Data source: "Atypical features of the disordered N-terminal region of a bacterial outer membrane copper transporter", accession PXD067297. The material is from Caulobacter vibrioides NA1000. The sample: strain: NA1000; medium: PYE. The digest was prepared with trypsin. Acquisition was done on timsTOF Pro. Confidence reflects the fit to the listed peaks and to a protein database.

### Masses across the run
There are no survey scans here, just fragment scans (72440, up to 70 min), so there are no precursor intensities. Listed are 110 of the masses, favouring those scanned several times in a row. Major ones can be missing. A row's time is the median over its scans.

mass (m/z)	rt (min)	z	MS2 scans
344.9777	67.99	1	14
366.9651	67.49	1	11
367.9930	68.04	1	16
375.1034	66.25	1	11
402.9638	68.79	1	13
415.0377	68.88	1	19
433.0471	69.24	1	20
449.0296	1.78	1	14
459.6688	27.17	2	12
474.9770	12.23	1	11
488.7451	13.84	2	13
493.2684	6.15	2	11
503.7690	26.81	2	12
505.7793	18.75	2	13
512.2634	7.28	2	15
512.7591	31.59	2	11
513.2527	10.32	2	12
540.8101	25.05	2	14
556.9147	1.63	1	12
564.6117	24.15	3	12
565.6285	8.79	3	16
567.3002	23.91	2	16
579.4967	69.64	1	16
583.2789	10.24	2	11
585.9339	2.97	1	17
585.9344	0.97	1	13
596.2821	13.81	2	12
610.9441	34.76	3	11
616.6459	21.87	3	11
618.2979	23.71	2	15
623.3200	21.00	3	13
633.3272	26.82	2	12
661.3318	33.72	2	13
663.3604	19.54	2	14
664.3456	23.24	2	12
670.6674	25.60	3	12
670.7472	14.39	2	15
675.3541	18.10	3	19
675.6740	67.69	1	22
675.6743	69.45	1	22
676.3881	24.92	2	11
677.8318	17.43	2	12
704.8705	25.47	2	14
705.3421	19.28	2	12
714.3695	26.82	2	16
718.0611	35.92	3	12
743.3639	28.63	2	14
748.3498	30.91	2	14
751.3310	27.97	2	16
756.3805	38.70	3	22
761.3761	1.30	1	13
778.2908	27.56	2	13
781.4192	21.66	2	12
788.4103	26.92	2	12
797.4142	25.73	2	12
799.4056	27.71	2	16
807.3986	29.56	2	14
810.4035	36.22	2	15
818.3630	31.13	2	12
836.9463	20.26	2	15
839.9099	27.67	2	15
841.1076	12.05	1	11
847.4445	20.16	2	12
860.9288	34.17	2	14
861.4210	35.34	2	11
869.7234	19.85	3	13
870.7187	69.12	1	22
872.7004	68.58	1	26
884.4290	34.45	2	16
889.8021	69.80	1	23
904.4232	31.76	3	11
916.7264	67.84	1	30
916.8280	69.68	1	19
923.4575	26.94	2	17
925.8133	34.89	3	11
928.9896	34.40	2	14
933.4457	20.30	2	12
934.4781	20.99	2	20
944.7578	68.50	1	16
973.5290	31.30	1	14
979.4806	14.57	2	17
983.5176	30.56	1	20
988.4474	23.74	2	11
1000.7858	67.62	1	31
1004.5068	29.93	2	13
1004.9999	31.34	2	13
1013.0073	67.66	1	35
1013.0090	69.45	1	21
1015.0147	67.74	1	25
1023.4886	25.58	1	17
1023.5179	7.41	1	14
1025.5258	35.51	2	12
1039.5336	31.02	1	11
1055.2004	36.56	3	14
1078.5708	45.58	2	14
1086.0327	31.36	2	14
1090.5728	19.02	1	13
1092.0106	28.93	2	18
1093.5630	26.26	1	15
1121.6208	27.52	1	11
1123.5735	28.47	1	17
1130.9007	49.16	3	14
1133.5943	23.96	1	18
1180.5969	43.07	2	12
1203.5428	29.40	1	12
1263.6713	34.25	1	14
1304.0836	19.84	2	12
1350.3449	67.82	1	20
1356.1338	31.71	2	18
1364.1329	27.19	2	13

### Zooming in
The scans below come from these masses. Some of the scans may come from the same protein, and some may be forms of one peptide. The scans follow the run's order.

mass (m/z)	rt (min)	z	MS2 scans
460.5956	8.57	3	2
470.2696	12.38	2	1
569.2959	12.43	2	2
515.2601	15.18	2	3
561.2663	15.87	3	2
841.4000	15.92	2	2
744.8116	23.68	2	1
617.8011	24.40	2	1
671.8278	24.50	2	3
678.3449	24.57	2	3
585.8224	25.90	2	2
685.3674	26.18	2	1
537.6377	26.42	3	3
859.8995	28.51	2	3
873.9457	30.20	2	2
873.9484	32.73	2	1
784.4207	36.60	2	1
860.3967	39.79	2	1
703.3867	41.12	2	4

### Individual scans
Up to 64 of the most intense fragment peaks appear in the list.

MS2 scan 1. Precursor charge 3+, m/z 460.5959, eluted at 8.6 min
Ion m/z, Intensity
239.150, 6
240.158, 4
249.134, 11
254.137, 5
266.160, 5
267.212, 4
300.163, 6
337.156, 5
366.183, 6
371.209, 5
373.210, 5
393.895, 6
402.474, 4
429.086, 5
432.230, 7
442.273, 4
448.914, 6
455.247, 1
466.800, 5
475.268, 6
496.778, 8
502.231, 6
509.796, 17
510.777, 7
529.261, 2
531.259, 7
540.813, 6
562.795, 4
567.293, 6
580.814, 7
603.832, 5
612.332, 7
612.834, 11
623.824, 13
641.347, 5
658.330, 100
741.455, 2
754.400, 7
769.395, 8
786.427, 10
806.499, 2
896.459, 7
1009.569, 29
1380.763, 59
Fragment annotation:
529.261,y4
754.400,y6 +PK
1009.569,y8 +VR
562.795,y9^2+ +D
371.209,b3 +VRD
496.778,y8-17^2+
239.150,b2-17
Match: VRDVRPKPC[+57.0215]PR
Match confidence: fairly high
Alternatives: none

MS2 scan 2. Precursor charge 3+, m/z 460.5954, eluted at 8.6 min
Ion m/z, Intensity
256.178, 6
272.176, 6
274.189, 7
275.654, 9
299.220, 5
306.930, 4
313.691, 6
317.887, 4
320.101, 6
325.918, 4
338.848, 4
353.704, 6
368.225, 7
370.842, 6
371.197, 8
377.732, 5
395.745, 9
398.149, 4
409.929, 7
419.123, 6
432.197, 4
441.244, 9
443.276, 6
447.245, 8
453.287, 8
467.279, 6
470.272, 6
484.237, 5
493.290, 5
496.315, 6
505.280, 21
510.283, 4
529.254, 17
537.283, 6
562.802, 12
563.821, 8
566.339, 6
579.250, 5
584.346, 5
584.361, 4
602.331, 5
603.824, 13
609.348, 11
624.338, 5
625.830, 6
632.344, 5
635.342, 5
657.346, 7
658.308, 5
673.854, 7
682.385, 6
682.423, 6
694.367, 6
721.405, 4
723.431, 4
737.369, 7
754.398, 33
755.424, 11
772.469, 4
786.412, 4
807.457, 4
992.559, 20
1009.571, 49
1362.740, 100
Same precursor as scan 1 and at about the same time. Recurring here: scan 1's y4, y6, y8 and y9^2+.
Fragment annotation:
272.176,y2 +PR
432.197,y3 +C[+57.0215]
529.254,y4 +P
657.346,y5 +K
754.398,y6 +P
1009.571,y8 +VR
562.802,y9^2+ +D
256.178,b2 +VR
371.197,b3 +D
470.272,b4 +V
313.691,b5^2+ +R
723.431,b6 +P
737.369,y6-17
447.245,y7-17^2+
992.559,y8-17
632.344,y10-17^2+
609.348,b5-17
353.704,b6-17^2+
Match: VRDVRPKPC[+57.0215]PR
Match confidence: high
Alternatives: none

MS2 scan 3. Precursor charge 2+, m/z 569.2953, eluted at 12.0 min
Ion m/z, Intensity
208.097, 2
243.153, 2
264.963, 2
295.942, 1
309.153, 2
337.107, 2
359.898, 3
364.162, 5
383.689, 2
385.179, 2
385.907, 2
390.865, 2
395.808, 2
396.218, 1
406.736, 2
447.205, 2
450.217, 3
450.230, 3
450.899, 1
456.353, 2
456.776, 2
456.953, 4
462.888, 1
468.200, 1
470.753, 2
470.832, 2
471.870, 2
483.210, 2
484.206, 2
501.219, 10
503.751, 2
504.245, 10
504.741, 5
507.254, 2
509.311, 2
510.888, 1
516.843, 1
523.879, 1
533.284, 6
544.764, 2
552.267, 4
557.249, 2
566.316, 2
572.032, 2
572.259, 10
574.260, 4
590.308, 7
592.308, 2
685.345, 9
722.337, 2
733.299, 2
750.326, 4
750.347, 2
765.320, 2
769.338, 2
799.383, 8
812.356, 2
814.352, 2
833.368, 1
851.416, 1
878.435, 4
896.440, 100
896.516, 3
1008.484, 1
Fragment annotation:
364.162,y3 +GC[+57.0215]K
501.219,y4 +H
572.259,y5 +A
685.345,y6 +L
799.383,y7 +N
896.440,y8 +P
483.210,y4-18
504.245,y9-17^2+
533.284,PNLAH internal
Match: LQPNLAHGC[+57.0215]K
Match confidence: high
Alternatives: none

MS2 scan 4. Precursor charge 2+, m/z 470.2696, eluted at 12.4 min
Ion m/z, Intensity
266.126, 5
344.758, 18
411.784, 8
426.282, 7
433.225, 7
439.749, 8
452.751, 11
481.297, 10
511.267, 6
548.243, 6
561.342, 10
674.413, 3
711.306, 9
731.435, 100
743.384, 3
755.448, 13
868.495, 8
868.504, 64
Fragment annotation:
561.342,y5
674.413,y6 +L
731.435,y7 +G
868.504,y8 +H
266.126,b3 +AHG
Match: AHGLVVTSR
Match confidence: high
Alternatives: none

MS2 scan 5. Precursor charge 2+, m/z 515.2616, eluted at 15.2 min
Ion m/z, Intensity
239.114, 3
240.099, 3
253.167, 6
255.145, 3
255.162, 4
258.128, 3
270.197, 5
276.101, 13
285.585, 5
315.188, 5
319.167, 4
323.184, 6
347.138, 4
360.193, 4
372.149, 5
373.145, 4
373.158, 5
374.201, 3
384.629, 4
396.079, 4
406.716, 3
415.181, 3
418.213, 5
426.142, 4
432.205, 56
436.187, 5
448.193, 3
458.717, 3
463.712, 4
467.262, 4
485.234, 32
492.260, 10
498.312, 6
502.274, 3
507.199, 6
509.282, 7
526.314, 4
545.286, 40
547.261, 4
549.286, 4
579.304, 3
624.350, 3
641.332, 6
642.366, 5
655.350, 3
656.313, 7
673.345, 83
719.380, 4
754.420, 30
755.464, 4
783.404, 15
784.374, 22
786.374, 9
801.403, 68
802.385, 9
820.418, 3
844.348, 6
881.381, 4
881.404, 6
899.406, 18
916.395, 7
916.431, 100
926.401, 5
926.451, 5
Fragment annotation:
276.101,y2 +PC[+57.0215]
432.205,y3 +R
545.286,y4 +I
673.345,y5 +Q
801.403,y6 +Q
916.431,y7 +D
458.717,y7^2+
485.234,b4
754.420,b6 +IR
656.313,y5-17
784.374,y6-17
899.406,y7-17
372.149,DQQ internal
Match: IDQQIRPC[+57.0215]
Match confidence: high
Alternatives: none

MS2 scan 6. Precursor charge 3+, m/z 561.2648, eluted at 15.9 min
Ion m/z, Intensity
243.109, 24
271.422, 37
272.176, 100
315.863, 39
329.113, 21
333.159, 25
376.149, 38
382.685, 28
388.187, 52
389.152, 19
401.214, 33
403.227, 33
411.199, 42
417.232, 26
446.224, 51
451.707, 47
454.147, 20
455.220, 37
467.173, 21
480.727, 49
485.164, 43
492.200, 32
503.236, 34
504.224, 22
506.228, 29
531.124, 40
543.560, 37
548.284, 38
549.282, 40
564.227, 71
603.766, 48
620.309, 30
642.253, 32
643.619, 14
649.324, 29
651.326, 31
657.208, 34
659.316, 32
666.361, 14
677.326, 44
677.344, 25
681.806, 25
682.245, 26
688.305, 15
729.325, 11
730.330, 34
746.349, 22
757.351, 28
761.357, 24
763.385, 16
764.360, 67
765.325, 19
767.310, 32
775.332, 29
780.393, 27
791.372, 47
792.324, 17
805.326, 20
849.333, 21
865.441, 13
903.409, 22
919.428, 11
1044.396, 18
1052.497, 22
Fragment annotation:
272.176,y2 +PR
401.214,y3 +E
548.284,y4 +F
677.326,y5 +E
791.372,y6 +N
919.428,y7 +Q
649.324,b6
763.385,b7 +N
446.224,b8^2+ +Q
503.236,b9^2+ +N
659.316,y5-18
451.707,y7-17^2+
746.349,b7-17
Match: GKTQYANQNEFEPR
Match confidence: high
Alternatives: none

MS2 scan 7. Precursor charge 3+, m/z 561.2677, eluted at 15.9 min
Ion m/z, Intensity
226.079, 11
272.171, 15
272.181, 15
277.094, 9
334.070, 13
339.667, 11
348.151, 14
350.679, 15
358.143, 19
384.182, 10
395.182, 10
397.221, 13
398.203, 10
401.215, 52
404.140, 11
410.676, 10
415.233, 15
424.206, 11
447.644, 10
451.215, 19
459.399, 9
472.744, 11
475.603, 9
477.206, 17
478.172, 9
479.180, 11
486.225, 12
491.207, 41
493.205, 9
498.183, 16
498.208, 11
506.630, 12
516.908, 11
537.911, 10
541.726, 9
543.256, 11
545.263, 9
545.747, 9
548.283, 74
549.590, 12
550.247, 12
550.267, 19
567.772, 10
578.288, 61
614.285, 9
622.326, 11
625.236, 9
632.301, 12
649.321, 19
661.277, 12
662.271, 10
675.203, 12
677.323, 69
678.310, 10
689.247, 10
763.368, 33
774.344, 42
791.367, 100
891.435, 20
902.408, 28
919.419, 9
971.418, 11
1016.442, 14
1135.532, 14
Same precursor as scan 6 and at about the same time. Recurring here: scan 6's b6, b7, y2, y3, y4, y5, y6 and y7.
Fragment annotation:
272.171,y2 +PR
401.215,y3 +E
548.283,y4 +F
677.323,y5 +E
791.367,y6 +N
919.419,y7 +Q
415.233,b4
578.288,b5 +Y
649.321,b6 +A
763.368,b7 +N
891.435,b8 +Q
567.772,b10^2+ +NE
384.182,y3-17
774.344,y6-17
902.408,y7-17
451.215,y7-18^2+
1016.442,y8-17
397.221,b4-18
398.203,b4-17
632.301,b6-17
477.206,QYAN internal
Match: GKTQYANQNEFEPR
Match confidence: high
Alternatives: none

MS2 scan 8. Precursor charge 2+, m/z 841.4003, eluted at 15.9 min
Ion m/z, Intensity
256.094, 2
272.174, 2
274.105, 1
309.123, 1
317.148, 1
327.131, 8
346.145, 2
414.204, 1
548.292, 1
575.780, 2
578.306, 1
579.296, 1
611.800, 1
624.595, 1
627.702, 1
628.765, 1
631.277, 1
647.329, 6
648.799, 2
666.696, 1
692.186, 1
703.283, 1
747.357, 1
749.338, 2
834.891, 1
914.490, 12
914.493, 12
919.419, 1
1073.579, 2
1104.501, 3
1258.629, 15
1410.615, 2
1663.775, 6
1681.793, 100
The same neutral mass as scan 7, in a different charge state and at about the same time. The peaks in common include scan 7's y2, y4 and y7.
Fragment annotation:
272.174,y2 +PR
548.292,y4 +FE
919.419,y7 +QNE
1104.501,y9 +AN
1410.615,b12
1681.793,parent
Match: GKTQYANQNEFEPR
Match confidence: fairly high
Alternatives: none

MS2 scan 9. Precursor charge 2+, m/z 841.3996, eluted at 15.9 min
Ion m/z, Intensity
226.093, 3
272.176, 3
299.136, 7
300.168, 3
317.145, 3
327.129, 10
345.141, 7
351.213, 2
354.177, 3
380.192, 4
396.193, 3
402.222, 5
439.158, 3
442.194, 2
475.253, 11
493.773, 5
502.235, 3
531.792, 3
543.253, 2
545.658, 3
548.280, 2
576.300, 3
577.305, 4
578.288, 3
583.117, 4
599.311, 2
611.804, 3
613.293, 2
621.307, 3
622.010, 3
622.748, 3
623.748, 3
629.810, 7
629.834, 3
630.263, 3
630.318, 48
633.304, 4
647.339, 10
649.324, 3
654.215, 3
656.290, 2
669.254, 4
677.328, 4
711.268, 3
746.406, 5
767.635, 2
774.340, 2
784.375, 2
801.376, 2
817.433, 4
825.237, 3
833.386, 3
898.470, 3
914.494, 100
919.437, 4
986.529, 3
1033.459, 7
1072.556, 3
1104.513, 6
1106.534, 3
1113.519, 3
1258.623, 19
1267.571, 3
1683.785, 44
The same precursor as scan 8 and at about the same time. Shared peaks include scan 8's y2, y4, y7 and y9.
Fragment annotation:
272.176,y2 +PR
548.280,y4 +FE
677.328,y5 +E
919.437,y7 +QN
1033.459,y8 +N
1104.513,y9 +A
1267.571,y10 +Y
578.288,b5
649.324,b6 +A
774.340,y6-17
Match: GKTQYANQNEFEPR
Match confidence: fairly high
Alternatives: none

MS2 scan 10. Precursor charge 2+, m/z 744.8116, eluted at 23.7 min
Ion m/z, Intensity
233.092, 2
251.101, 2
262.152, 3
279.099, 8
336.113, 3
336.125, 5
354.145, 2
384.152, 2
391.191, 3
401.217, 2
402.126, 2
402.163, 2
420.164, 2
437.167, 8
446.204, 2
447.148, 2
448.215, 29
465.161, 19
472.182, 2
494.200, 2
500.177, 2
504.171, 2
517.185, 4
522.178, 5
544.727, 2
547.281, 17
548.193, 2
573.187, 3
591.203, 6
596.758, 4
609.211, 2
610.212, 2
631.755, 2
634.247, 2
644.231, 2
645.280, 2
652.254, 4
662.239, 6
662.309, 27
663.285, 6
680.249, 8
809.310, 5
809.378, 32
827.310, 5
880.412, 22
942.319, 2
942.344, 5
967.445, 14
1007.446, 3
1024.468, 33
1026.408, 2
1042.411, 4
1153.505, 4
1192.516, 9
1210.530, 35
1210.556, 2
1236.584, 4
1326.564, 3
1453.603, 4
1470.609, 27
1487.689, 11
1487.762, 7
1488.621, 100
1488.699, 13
Fragment annotation:
262.152,y2 +SR
391.191,y3 +E
448.215,y4 +G
547.281,y5 +V
662.309,y6 +D
809.378,y7 +F
880.412,y8 +A
967.445,y9 +S
1024.468,y10 +G
1153.505,y11 +E
1210.530,y12 +G
663.285,y13^2+ +D
279.099,b2 +YD
336.113,b3 +G
465.161,b4 +E
522.178,b5 +G
609.211,b6 +S
680.249,b7 +A
827.310,b8 +F
942.344,b9 +D
645.280,y6-17
1007.446,y10-17
1192.516,y12-18
596.758,y12-18^2+
447.148,b4-18
504.171,b5-18
591.203,b6-18
662.239,b7-18
809.310,b8-18
251.101,a2
437.167,a4
652.254,a7
1488.621,parent
Match: YDGEGSAFDVGESR
Match confidence: high
Alternatives: none

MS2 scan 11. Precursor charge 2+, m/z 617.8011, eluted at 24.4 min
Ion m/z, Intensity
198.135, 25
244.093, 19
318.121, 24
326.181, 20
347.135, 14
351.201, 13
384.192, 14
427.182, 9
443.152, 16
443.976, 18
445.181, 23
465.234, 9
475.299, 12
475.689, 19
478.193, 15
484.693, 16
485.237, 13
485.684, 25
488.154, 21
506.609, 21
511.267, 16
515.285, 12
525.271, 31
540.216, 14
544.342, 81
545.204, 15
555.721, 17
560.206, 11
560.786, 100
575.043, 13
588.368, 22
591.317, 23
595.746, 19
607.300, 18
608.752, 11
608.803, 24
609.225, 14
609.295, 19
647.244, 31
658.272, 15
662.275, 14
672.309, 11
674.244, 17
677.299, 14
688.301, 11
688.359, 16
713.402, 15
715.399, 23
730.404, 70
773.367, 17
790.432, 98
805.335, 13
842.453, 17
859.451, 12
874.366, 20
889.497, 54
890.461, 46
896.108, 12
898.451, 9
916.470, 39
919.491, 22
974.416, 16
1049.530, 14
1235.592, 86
Fragment annotation:
588.368,y5
790.432,y7 +DS
889.497,y8 +V
1049.530,y9 +C[+57.0215]
525.271,y9^2+
560.786,y10^2+ +A
445.181,b5
560.206,b6 +D
647.244,b7 +S
874.366,b9 +LN
427.182,b5-18
608.803,parent-18^2+
609.295,parent-17^2+
Match: GGAC[+57.0215]VDSLNITK
Match confidence: fairly high
Alternatives: none

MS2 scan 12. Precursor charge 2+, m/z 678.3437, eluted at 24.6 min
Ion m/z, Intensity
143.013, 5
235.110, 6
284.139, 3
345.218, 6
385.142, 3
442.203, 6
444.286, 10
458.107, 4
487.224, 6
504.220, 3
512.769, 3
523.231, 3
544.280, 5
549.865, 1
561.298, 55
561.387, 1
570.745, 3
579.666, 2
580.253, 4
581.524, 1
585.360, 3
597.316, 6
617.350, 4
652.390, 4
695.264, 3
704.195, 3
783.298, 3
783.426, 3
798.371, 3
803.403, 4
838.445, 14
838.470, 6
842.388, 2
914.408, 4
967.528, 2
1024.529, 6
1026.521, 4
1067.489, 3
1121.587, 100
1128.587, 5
Fragment annotation:
345.218,y3 +AVR
444.286,y4 +V
652.390,y6 +HA
838.445,y8 +GE
1024.529,y9 +W
512.769,y9^2+
1121.587,y10 +P
561.298,y10^2+
235.110,b2 +YA
284.139,PW internal
Match: YAPWGEHAVAVR
Match confidence: high
Alternatives: none

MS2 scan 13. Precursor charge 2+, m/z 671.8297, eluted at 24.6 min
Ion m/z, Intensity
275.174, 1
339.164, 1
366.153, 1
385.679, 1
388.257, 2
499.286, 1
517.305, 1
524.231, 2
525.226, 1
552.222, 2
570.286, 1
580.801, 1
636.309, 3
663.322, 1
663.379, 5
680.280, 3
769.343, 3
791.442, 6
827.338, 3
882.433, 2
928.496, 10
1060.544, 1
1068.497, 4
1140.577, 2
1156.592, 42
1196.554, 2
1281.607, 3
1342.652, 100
Fragment annotation:
275.174,y2 +QK
388.257,y3 +I
663.379,y5 +FQ
791.442,y6 +Q
928.496,y7 +H
1156.592,y9 +PM
636.309,y10^2+ +D
552.222,b5
680.280,b6 +Q
827.338,b7 +F
1068.497,b9 +QI
1196.554,b10 +Q
499.286,y4-17
570.286,y9-17^2+
524.231,a5
663.322,parent-17^2+
1342.652,parent
769.343,PMHQFQ internal
Match: ADPMHQFQIQK
Match confidence: high
Alternatives: none

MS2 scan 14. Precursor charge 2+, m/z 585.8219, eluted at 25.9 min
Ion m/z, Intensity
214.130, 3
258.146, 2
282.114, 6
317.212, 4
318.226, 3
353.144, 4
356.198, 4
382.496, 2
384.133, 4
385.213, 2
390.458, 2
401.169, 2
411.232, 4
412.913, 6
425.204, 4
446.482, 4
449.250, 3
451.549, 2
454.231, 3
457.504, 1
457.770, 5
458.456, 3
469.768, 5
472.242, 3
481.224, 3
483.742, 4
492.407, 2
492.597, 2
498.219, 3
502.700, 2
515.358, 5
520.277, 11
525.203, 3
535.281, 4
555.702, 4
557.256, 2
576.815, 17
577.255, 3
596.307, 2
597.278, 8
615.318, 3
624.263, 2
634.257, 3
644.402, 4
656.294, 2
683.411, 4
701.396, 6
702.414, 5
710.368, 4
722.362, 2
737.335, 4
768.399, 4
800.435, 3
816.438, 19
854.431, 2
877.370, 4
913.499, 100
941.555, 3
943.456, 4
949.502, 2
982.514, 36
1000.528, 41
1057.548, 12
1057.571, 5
Fragment annotation:
317.212,y3 +LGK
515.358,y5 +VV
644.402,y6 +E
816.438,y8 +DG
913.499,y9 +P
1000.528,y10 +S
1057.548,y11 +G
258.146,b3 +LGS
656.294,b7
854.431,b9 +VV
683.411,y7-18
982.514,y10-18
520.277,y11-18^2+
737.335,b8-18
949.502,b10-18
576.815,parent-18^2+
401.169,DGEV internal
498.219,PDGEV internal
Match: LGSPDGEVVLGK
Match confidence: high
Alternatives: none

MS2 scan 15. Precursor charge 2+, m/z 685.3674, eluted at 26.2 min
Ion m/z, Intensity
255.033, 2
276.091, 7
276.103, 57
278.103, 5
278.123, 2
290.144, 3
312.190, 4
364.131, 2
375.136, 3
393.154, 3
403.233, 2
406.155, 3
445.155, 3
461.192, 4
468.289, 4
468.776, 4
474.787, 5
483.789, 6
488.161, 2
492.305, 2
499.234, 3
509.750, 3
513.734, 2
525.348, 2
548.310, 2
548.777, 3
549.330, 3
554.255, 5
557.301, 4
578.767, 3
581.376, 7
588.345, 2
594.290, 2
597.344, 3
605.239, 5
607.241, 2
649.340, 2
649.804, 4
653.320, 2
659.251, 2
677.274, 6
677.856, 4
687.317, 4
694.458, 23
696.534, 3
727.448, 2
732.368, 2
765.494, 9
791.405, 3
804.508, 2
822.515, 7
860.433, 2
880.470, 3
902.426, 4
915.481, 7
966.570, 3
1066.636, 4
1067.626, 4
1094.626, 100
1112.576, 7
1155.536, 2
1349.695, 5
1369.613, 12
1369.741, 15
Fragment annotation:
276.103,y2 +PC[+57.0215]
605.239,y6
902.426,y9 +LIA
1112.576,y11 +PI
468.289,b4
581.376,b5 +L
694.458,b6 +I
765.494,b7 +A
822.515,b8 +G
966.570,b10 +SG
483.789,b10^2+
1094.626,b11 +Q
659.251,y7-17
804.508,b8-18
474.787,b10-18^2+
1066.636,a11
Match: TRPILIAGSGQPC[+57.0215]
Match confidence: high
Alternatives: none

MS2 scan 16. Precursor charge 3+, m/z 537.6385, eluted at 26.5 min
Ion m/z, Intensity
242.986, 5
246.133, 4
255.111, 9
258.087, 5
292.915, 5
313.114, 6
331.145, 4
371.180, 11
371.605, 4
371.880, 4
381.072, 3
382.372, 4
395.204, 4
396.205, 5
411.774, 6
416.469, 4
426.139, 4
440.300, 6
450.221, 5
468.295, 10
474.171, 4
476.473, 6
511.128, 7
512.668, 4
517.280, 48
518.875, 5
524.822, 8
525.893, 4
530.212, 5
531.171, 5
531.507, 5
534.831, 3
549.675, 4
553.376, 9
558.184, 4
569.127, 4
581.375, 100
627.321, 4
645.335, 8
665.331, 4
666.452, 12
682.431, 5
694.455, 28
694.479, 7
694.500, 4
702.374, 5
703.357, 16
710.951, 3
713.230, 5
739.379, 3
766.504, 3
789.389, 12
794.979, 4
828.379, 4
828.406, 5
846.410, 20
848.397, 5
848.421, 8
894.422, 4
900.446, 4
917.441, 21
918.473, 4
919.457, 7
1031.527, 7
Relative to scan 15, the neutral mass is about 241.17 Da heavier. Shared peaks include that scan's b4, b5 and b6. Shifted by that mass: scan 15's y2 to 517.280 (y4 here), y6 to 846.410 (y8 here).
Fragment annotation:
517.280,y4
645.335,y5 +Q
789.389,y7 +SG
395.204,y7^2+
846.410,y8 +G
917.441,y9 +A
468.295,b4
581.375,b5 +L
694.455,b6 +I
828.406,y8-18
450.221,y9-18^2+
553.376,a5
258.087,PC[+57.0215] internal
Match: TRPILIAGSGQPC[+57.0215]IK
Match confidence: high
Alternatives: none

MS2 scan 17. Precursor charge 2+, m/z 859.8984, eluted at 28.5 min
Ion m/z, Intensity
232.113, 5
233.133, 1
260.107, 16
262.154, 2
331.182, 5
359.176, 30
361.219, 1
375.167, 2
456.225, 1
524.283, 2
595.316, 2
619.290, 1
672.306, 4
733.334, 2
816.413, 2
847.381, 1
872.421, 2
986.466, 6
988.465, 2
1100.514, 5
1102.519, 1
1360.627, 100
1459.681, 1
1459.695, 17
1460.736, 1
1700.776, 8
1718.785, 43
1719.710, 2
Fragment annotation:
262.154,y2 +SR
361.219,y3 +V
524.283,y4 +Y
595.316,y5 +A
872.421,y8 +GGY
986.466,y9 +N
1100.514,y10 +N
1360.627,y12 +PY
1459.695,y13 +V
260.107,b2 +C[+57.0215]V
359.176,b3 +V
456.225,b4 +P
619.290,b5 +Y
733.334,b6 +N
847.381,b7 +N
672.306,y12-17^2+
232.113,a2
331.182,a3
1718.785,parent
375.167,PYN internal
Match: C[+57.0215]VVPYNNGGYAYVSR
Match confidence: high
Alternatives: none

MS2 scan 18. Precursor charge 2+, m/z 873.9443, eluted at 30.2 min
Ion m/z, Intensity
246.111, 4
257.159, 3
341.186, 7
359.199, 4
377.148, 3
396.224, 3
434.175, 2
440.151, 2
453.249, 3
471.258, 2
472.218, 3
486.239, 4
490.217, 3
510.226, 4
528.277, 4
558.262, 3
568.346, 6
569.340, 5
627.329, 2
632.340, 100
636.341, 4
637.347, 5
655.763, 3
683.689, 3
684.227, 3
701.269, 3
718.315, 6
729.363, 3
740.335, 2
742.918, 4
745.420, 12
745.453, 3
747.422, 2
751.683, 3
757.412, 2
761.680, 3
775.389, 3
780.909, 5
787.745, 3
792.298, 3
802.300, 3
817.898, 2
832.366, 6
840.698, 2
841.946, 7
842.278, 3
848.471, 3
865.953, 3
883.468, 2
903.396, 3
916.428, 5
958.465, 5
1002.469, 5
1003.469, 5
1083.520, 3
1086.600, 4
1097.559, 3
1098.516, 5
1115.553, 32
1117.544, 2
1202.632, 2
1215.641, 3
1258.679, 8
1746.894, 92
Fragment annotation:
632.340,y5
745.420,y6 +I
1086.600,y10
359.199,b4
718.315,b9
832.366,b10 +N
903.396,b11 +A
1002.469,b12 +V
1115.553,b13 +I
257.159,y2-18
568.346,y5-64
341.186,b4-18
472.218,b5-18
1097.559,b13-18
1098.516,b13-17
841.946,parent-64^2+
1746.894,parent
246.111,SGT internal
377.148,SGTM internal
486.239,PIM[+15.9949]Q internal
1003.469,b12 iso1
Match: LSGTMGGGGNAVIPIM[+15.9949]QK
Match confidence: fairly high
Alternatives: none

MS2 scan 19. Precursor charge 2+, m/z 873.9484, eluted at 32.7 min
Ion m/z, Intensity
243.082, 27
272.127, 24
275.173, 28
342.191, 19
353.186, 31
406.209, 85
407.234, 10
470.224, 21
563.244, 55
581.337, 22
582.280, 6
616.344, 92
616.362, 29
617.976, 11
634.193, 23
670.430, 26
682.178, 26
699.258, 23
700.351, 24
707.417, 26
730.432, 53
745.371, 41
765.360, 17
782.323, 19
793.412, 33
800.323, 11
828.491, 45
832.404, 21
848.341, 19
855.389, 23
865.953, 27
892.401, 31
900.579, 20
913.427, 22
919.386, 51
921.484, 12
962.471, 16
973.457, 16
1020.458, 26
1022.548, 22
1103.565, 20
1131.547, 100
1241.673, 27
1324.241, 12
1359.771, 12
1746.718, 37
Fragment annotation:
275.173,y2 +QK
406.209,y3 +M
616.344,y5 +PI
828.491,y7 +VI
1241.673,y13
745.371,y15^2+ +TM[+15.9949]
563.244,b6
848.341,b10
919.386,b11 +A
1131.547,b13 +VI
765.360,y16-17^2+
855.389,b11-64
Match: LSGTM[+15.9949]GGGGNAVIPIMQK
Match confidence: fairly high
Alternatives: none

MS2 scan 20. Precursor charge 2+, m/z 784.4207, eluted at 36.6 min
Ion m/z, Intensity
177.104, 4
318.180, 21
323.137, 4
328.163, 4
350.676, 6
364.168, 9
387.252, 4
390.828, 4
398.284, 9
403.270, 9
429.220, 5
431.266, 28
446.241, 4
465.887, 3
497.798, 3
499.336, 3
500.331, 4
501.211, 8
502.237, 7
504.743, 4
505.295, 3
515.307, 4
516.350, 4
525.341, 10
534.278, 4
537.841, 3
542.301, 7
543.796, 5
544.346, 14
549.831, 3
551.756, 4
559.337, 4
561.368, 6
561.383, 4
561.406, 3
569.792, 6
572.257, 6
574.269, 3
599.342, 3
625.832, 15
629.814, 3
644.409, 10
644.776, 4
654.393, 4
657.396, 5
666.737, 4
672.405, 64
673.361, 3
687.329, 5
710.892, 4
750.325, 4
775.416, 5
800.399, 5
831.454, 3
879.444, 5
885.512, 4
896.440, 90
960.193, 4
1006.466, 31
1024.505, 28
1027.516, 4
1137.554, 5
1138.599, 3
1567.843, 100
Relative to scan 3, the neutral mass is about 430.25 Da heavier. Recurring here: scan 3's y3, y5 and y8.
Fragment annotation:
364.168,y3 +GC[+57.0215]K
572.257,y5 +AH
896.440,y8 +PNL
1024.505,y9 +Q
625.832,y11^2+ +LL
710.892,y13^2+ +GL
318.180,b3 +FGL
431.266,b4 +L
544.346,b5 +L
672.405,b6 +Q
654.393,b6-18
177.104,a2
403.270,a4
516.350,a5
644.409,a6
775.416,parent-18^2+
1567.843,parent
Match: FGLLLQPNLAHGC[+57.0215]K
Match confidence: high
Alternatives: none

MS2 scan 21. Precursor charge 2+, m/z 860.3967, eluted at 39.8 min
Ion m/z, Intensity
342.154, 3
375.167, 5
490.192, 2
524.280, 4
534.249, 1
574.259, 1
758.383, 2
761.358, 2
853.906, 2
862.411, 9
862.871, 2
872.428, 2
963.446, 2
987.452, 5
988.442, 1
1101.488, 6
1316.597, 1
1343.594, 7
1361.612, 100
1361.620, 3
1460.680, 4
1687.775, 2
Relative to scan 17, this peptide measures about 1.00 Da heavier. Shared peaks include scan 17's y4 and y8. Shifted by that mass: that scan's y9 to 987.452, y10 to 1101.488, y12 to 1361.612, y13 to 1460.680.
Fragment annotation:
524.280,y4
758.383,y6 +YA
872.428,y8 +GG
987.452,y9 +N[+0.9840]
1101.488,y10 +N
1361.612,y12 +PY
1460.680,y13 +V
1343.594,y12-18
375.167,PYN internal
490.192,PYNN[+0.9840] internal
Match: C[+57.0215]VVPYNN[+0.9840]GGYAYVSR
Match confidence: high
Alternatives: none

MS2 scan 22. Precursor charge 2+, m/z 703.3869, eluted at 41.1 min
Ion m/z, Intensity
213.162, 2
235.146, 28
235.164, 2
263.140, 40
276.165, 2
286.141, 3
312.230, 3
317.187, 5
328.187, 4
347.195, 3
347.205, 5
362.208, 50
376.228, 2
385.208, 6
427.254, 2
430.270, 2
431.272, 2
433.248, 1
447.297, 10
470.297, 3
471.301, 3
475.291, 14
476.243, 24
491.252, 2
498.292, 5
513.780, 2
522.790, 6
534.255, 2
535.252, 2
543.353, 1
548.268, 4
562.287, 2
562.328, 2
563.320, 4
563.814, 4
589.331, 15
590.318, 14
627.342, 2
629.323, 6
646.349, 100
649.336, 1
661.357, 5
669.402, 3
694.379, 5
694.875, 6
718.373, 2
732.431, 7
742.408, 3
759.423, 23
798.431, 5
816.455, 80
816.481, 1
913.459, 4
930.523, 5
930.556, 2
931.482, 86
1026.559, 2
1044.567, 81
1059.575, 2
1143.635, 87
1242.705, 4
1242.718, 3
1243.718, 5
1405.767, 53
Fragment annotation:
276.165,y2 +TR
347.205,y3 +A
476.243,y4 +E
589.331,y5 +I
646.349,y6 +G
759.423,y7 +L
816.455,y8 +G
931.482,y9 +D
1044.567,y10 +L
522.790,y10^2+
1143.635,y11 +V
1242.705,y12 +V
263.140,b2 +YV
362.208,b3 +V
475.291,b4 +L
590.318,b5 +D
930.523,b9
1059.575,b10 +E
913.459,y9-18
1026.559,y10-18
513.780,y10-18^2+
563.320,y11-18^2+
563.814,y11-17^2+
629.323,b6-18
742.408,b7-18
235.146,a2
447.297,a4
694.379,parent-18^2+
694.875,parent-17^2+
1405.767,parent
286.141,LDG internal
312.230,VVL internal
328.187,VLD internal
385.208,VLDG internal
427.254,VVLD internal
1243.718,y12 iso1
Match: YVVLDGLGIEATR
Match confidence: high
Alternatives: none

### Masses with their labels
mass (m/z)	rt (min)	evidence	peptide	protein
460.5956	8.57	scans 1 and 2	VRDVRPKPC[+57.0215]PR	stpB
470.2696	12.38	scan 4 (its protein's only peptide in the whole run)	AHGLVVTSR	ADP-heptose:LPS heptosyltransferase (A0A0H3CD77) (rests on one peptide)
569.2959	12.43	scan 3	LQPNLAHGC[+57.0215]K	stpB
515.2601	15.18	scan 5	IDQQIRPC[+57.0215]	stpB
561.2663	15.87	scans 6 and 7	GKTQYANQNEFEPR	TonB-dependent receptor (A0A0H3C6A4)
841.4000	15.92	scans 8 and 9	GKTQYANQNEFEPR	TonB-dependent receptor (A0A0H3C6A4)
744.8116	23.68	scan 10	YDGEGSAFDVGESR	stpB
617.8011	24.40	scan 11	GGAC[+57.0215]VDSLNITK	stpB
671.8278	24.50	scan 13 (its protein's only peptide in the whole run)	ADPMHQFQIQK	atpB (rests on one peptide)
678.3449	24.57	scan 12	YAPWGEHAVAVR	ADP-heptose--LPS heptosyltransferase (A0A0H3C4G4)
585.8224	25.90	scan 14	LGSPDGEVVLGK	Lipoprotein (A0A0H3C750)
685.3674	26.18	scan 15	TRPILIAGSGQPC[+57.0215]	stpB
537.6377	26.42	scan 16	TRPILIAGSGQPC[+57.0215]IK	stpB
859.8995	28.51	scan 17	C[+57.0215]VVPYNNGGYAYVSR	stpB
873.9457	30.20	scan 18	LSGTMGGGGNAVIPIM[+15.9949]QK	TonB-dependent receptor (A0A0H3C6A4)
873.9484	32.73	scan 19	LSGTM[+15.9949]GGGGNAVIPIMQK	TonB-dependent receptor (A0A0H3C6A4)
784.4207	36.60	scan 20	FGLLLQPNLAHGC[+57.0215]K	stpB
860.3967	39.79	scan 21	C[+57.0215]VVPYNN[+0.9840]GGYAYVSR	stpB
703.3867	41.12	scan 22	YVVLDGLGIEATR	stpB

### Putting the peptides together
- Scans 1, 2, 3, 5, 10, 11, 15, 16, 17, 20, 21 and 22: 10 peptides of Stalk cross-band protein StpB (stpB, A0A0H3CAY8). These scans cover residues 35-67, 76-90, 122-133, 147-161, 168-180 and 203-216 of its 474 residues.
- Scans 6, 7, 8, 9, 18 and 19: 2 peptides of TonB-dependent receptor (CCNA_01021, A0A0H3C6A4). These scans cover residues 958-975 and 1015-1028 of its 1037 residues.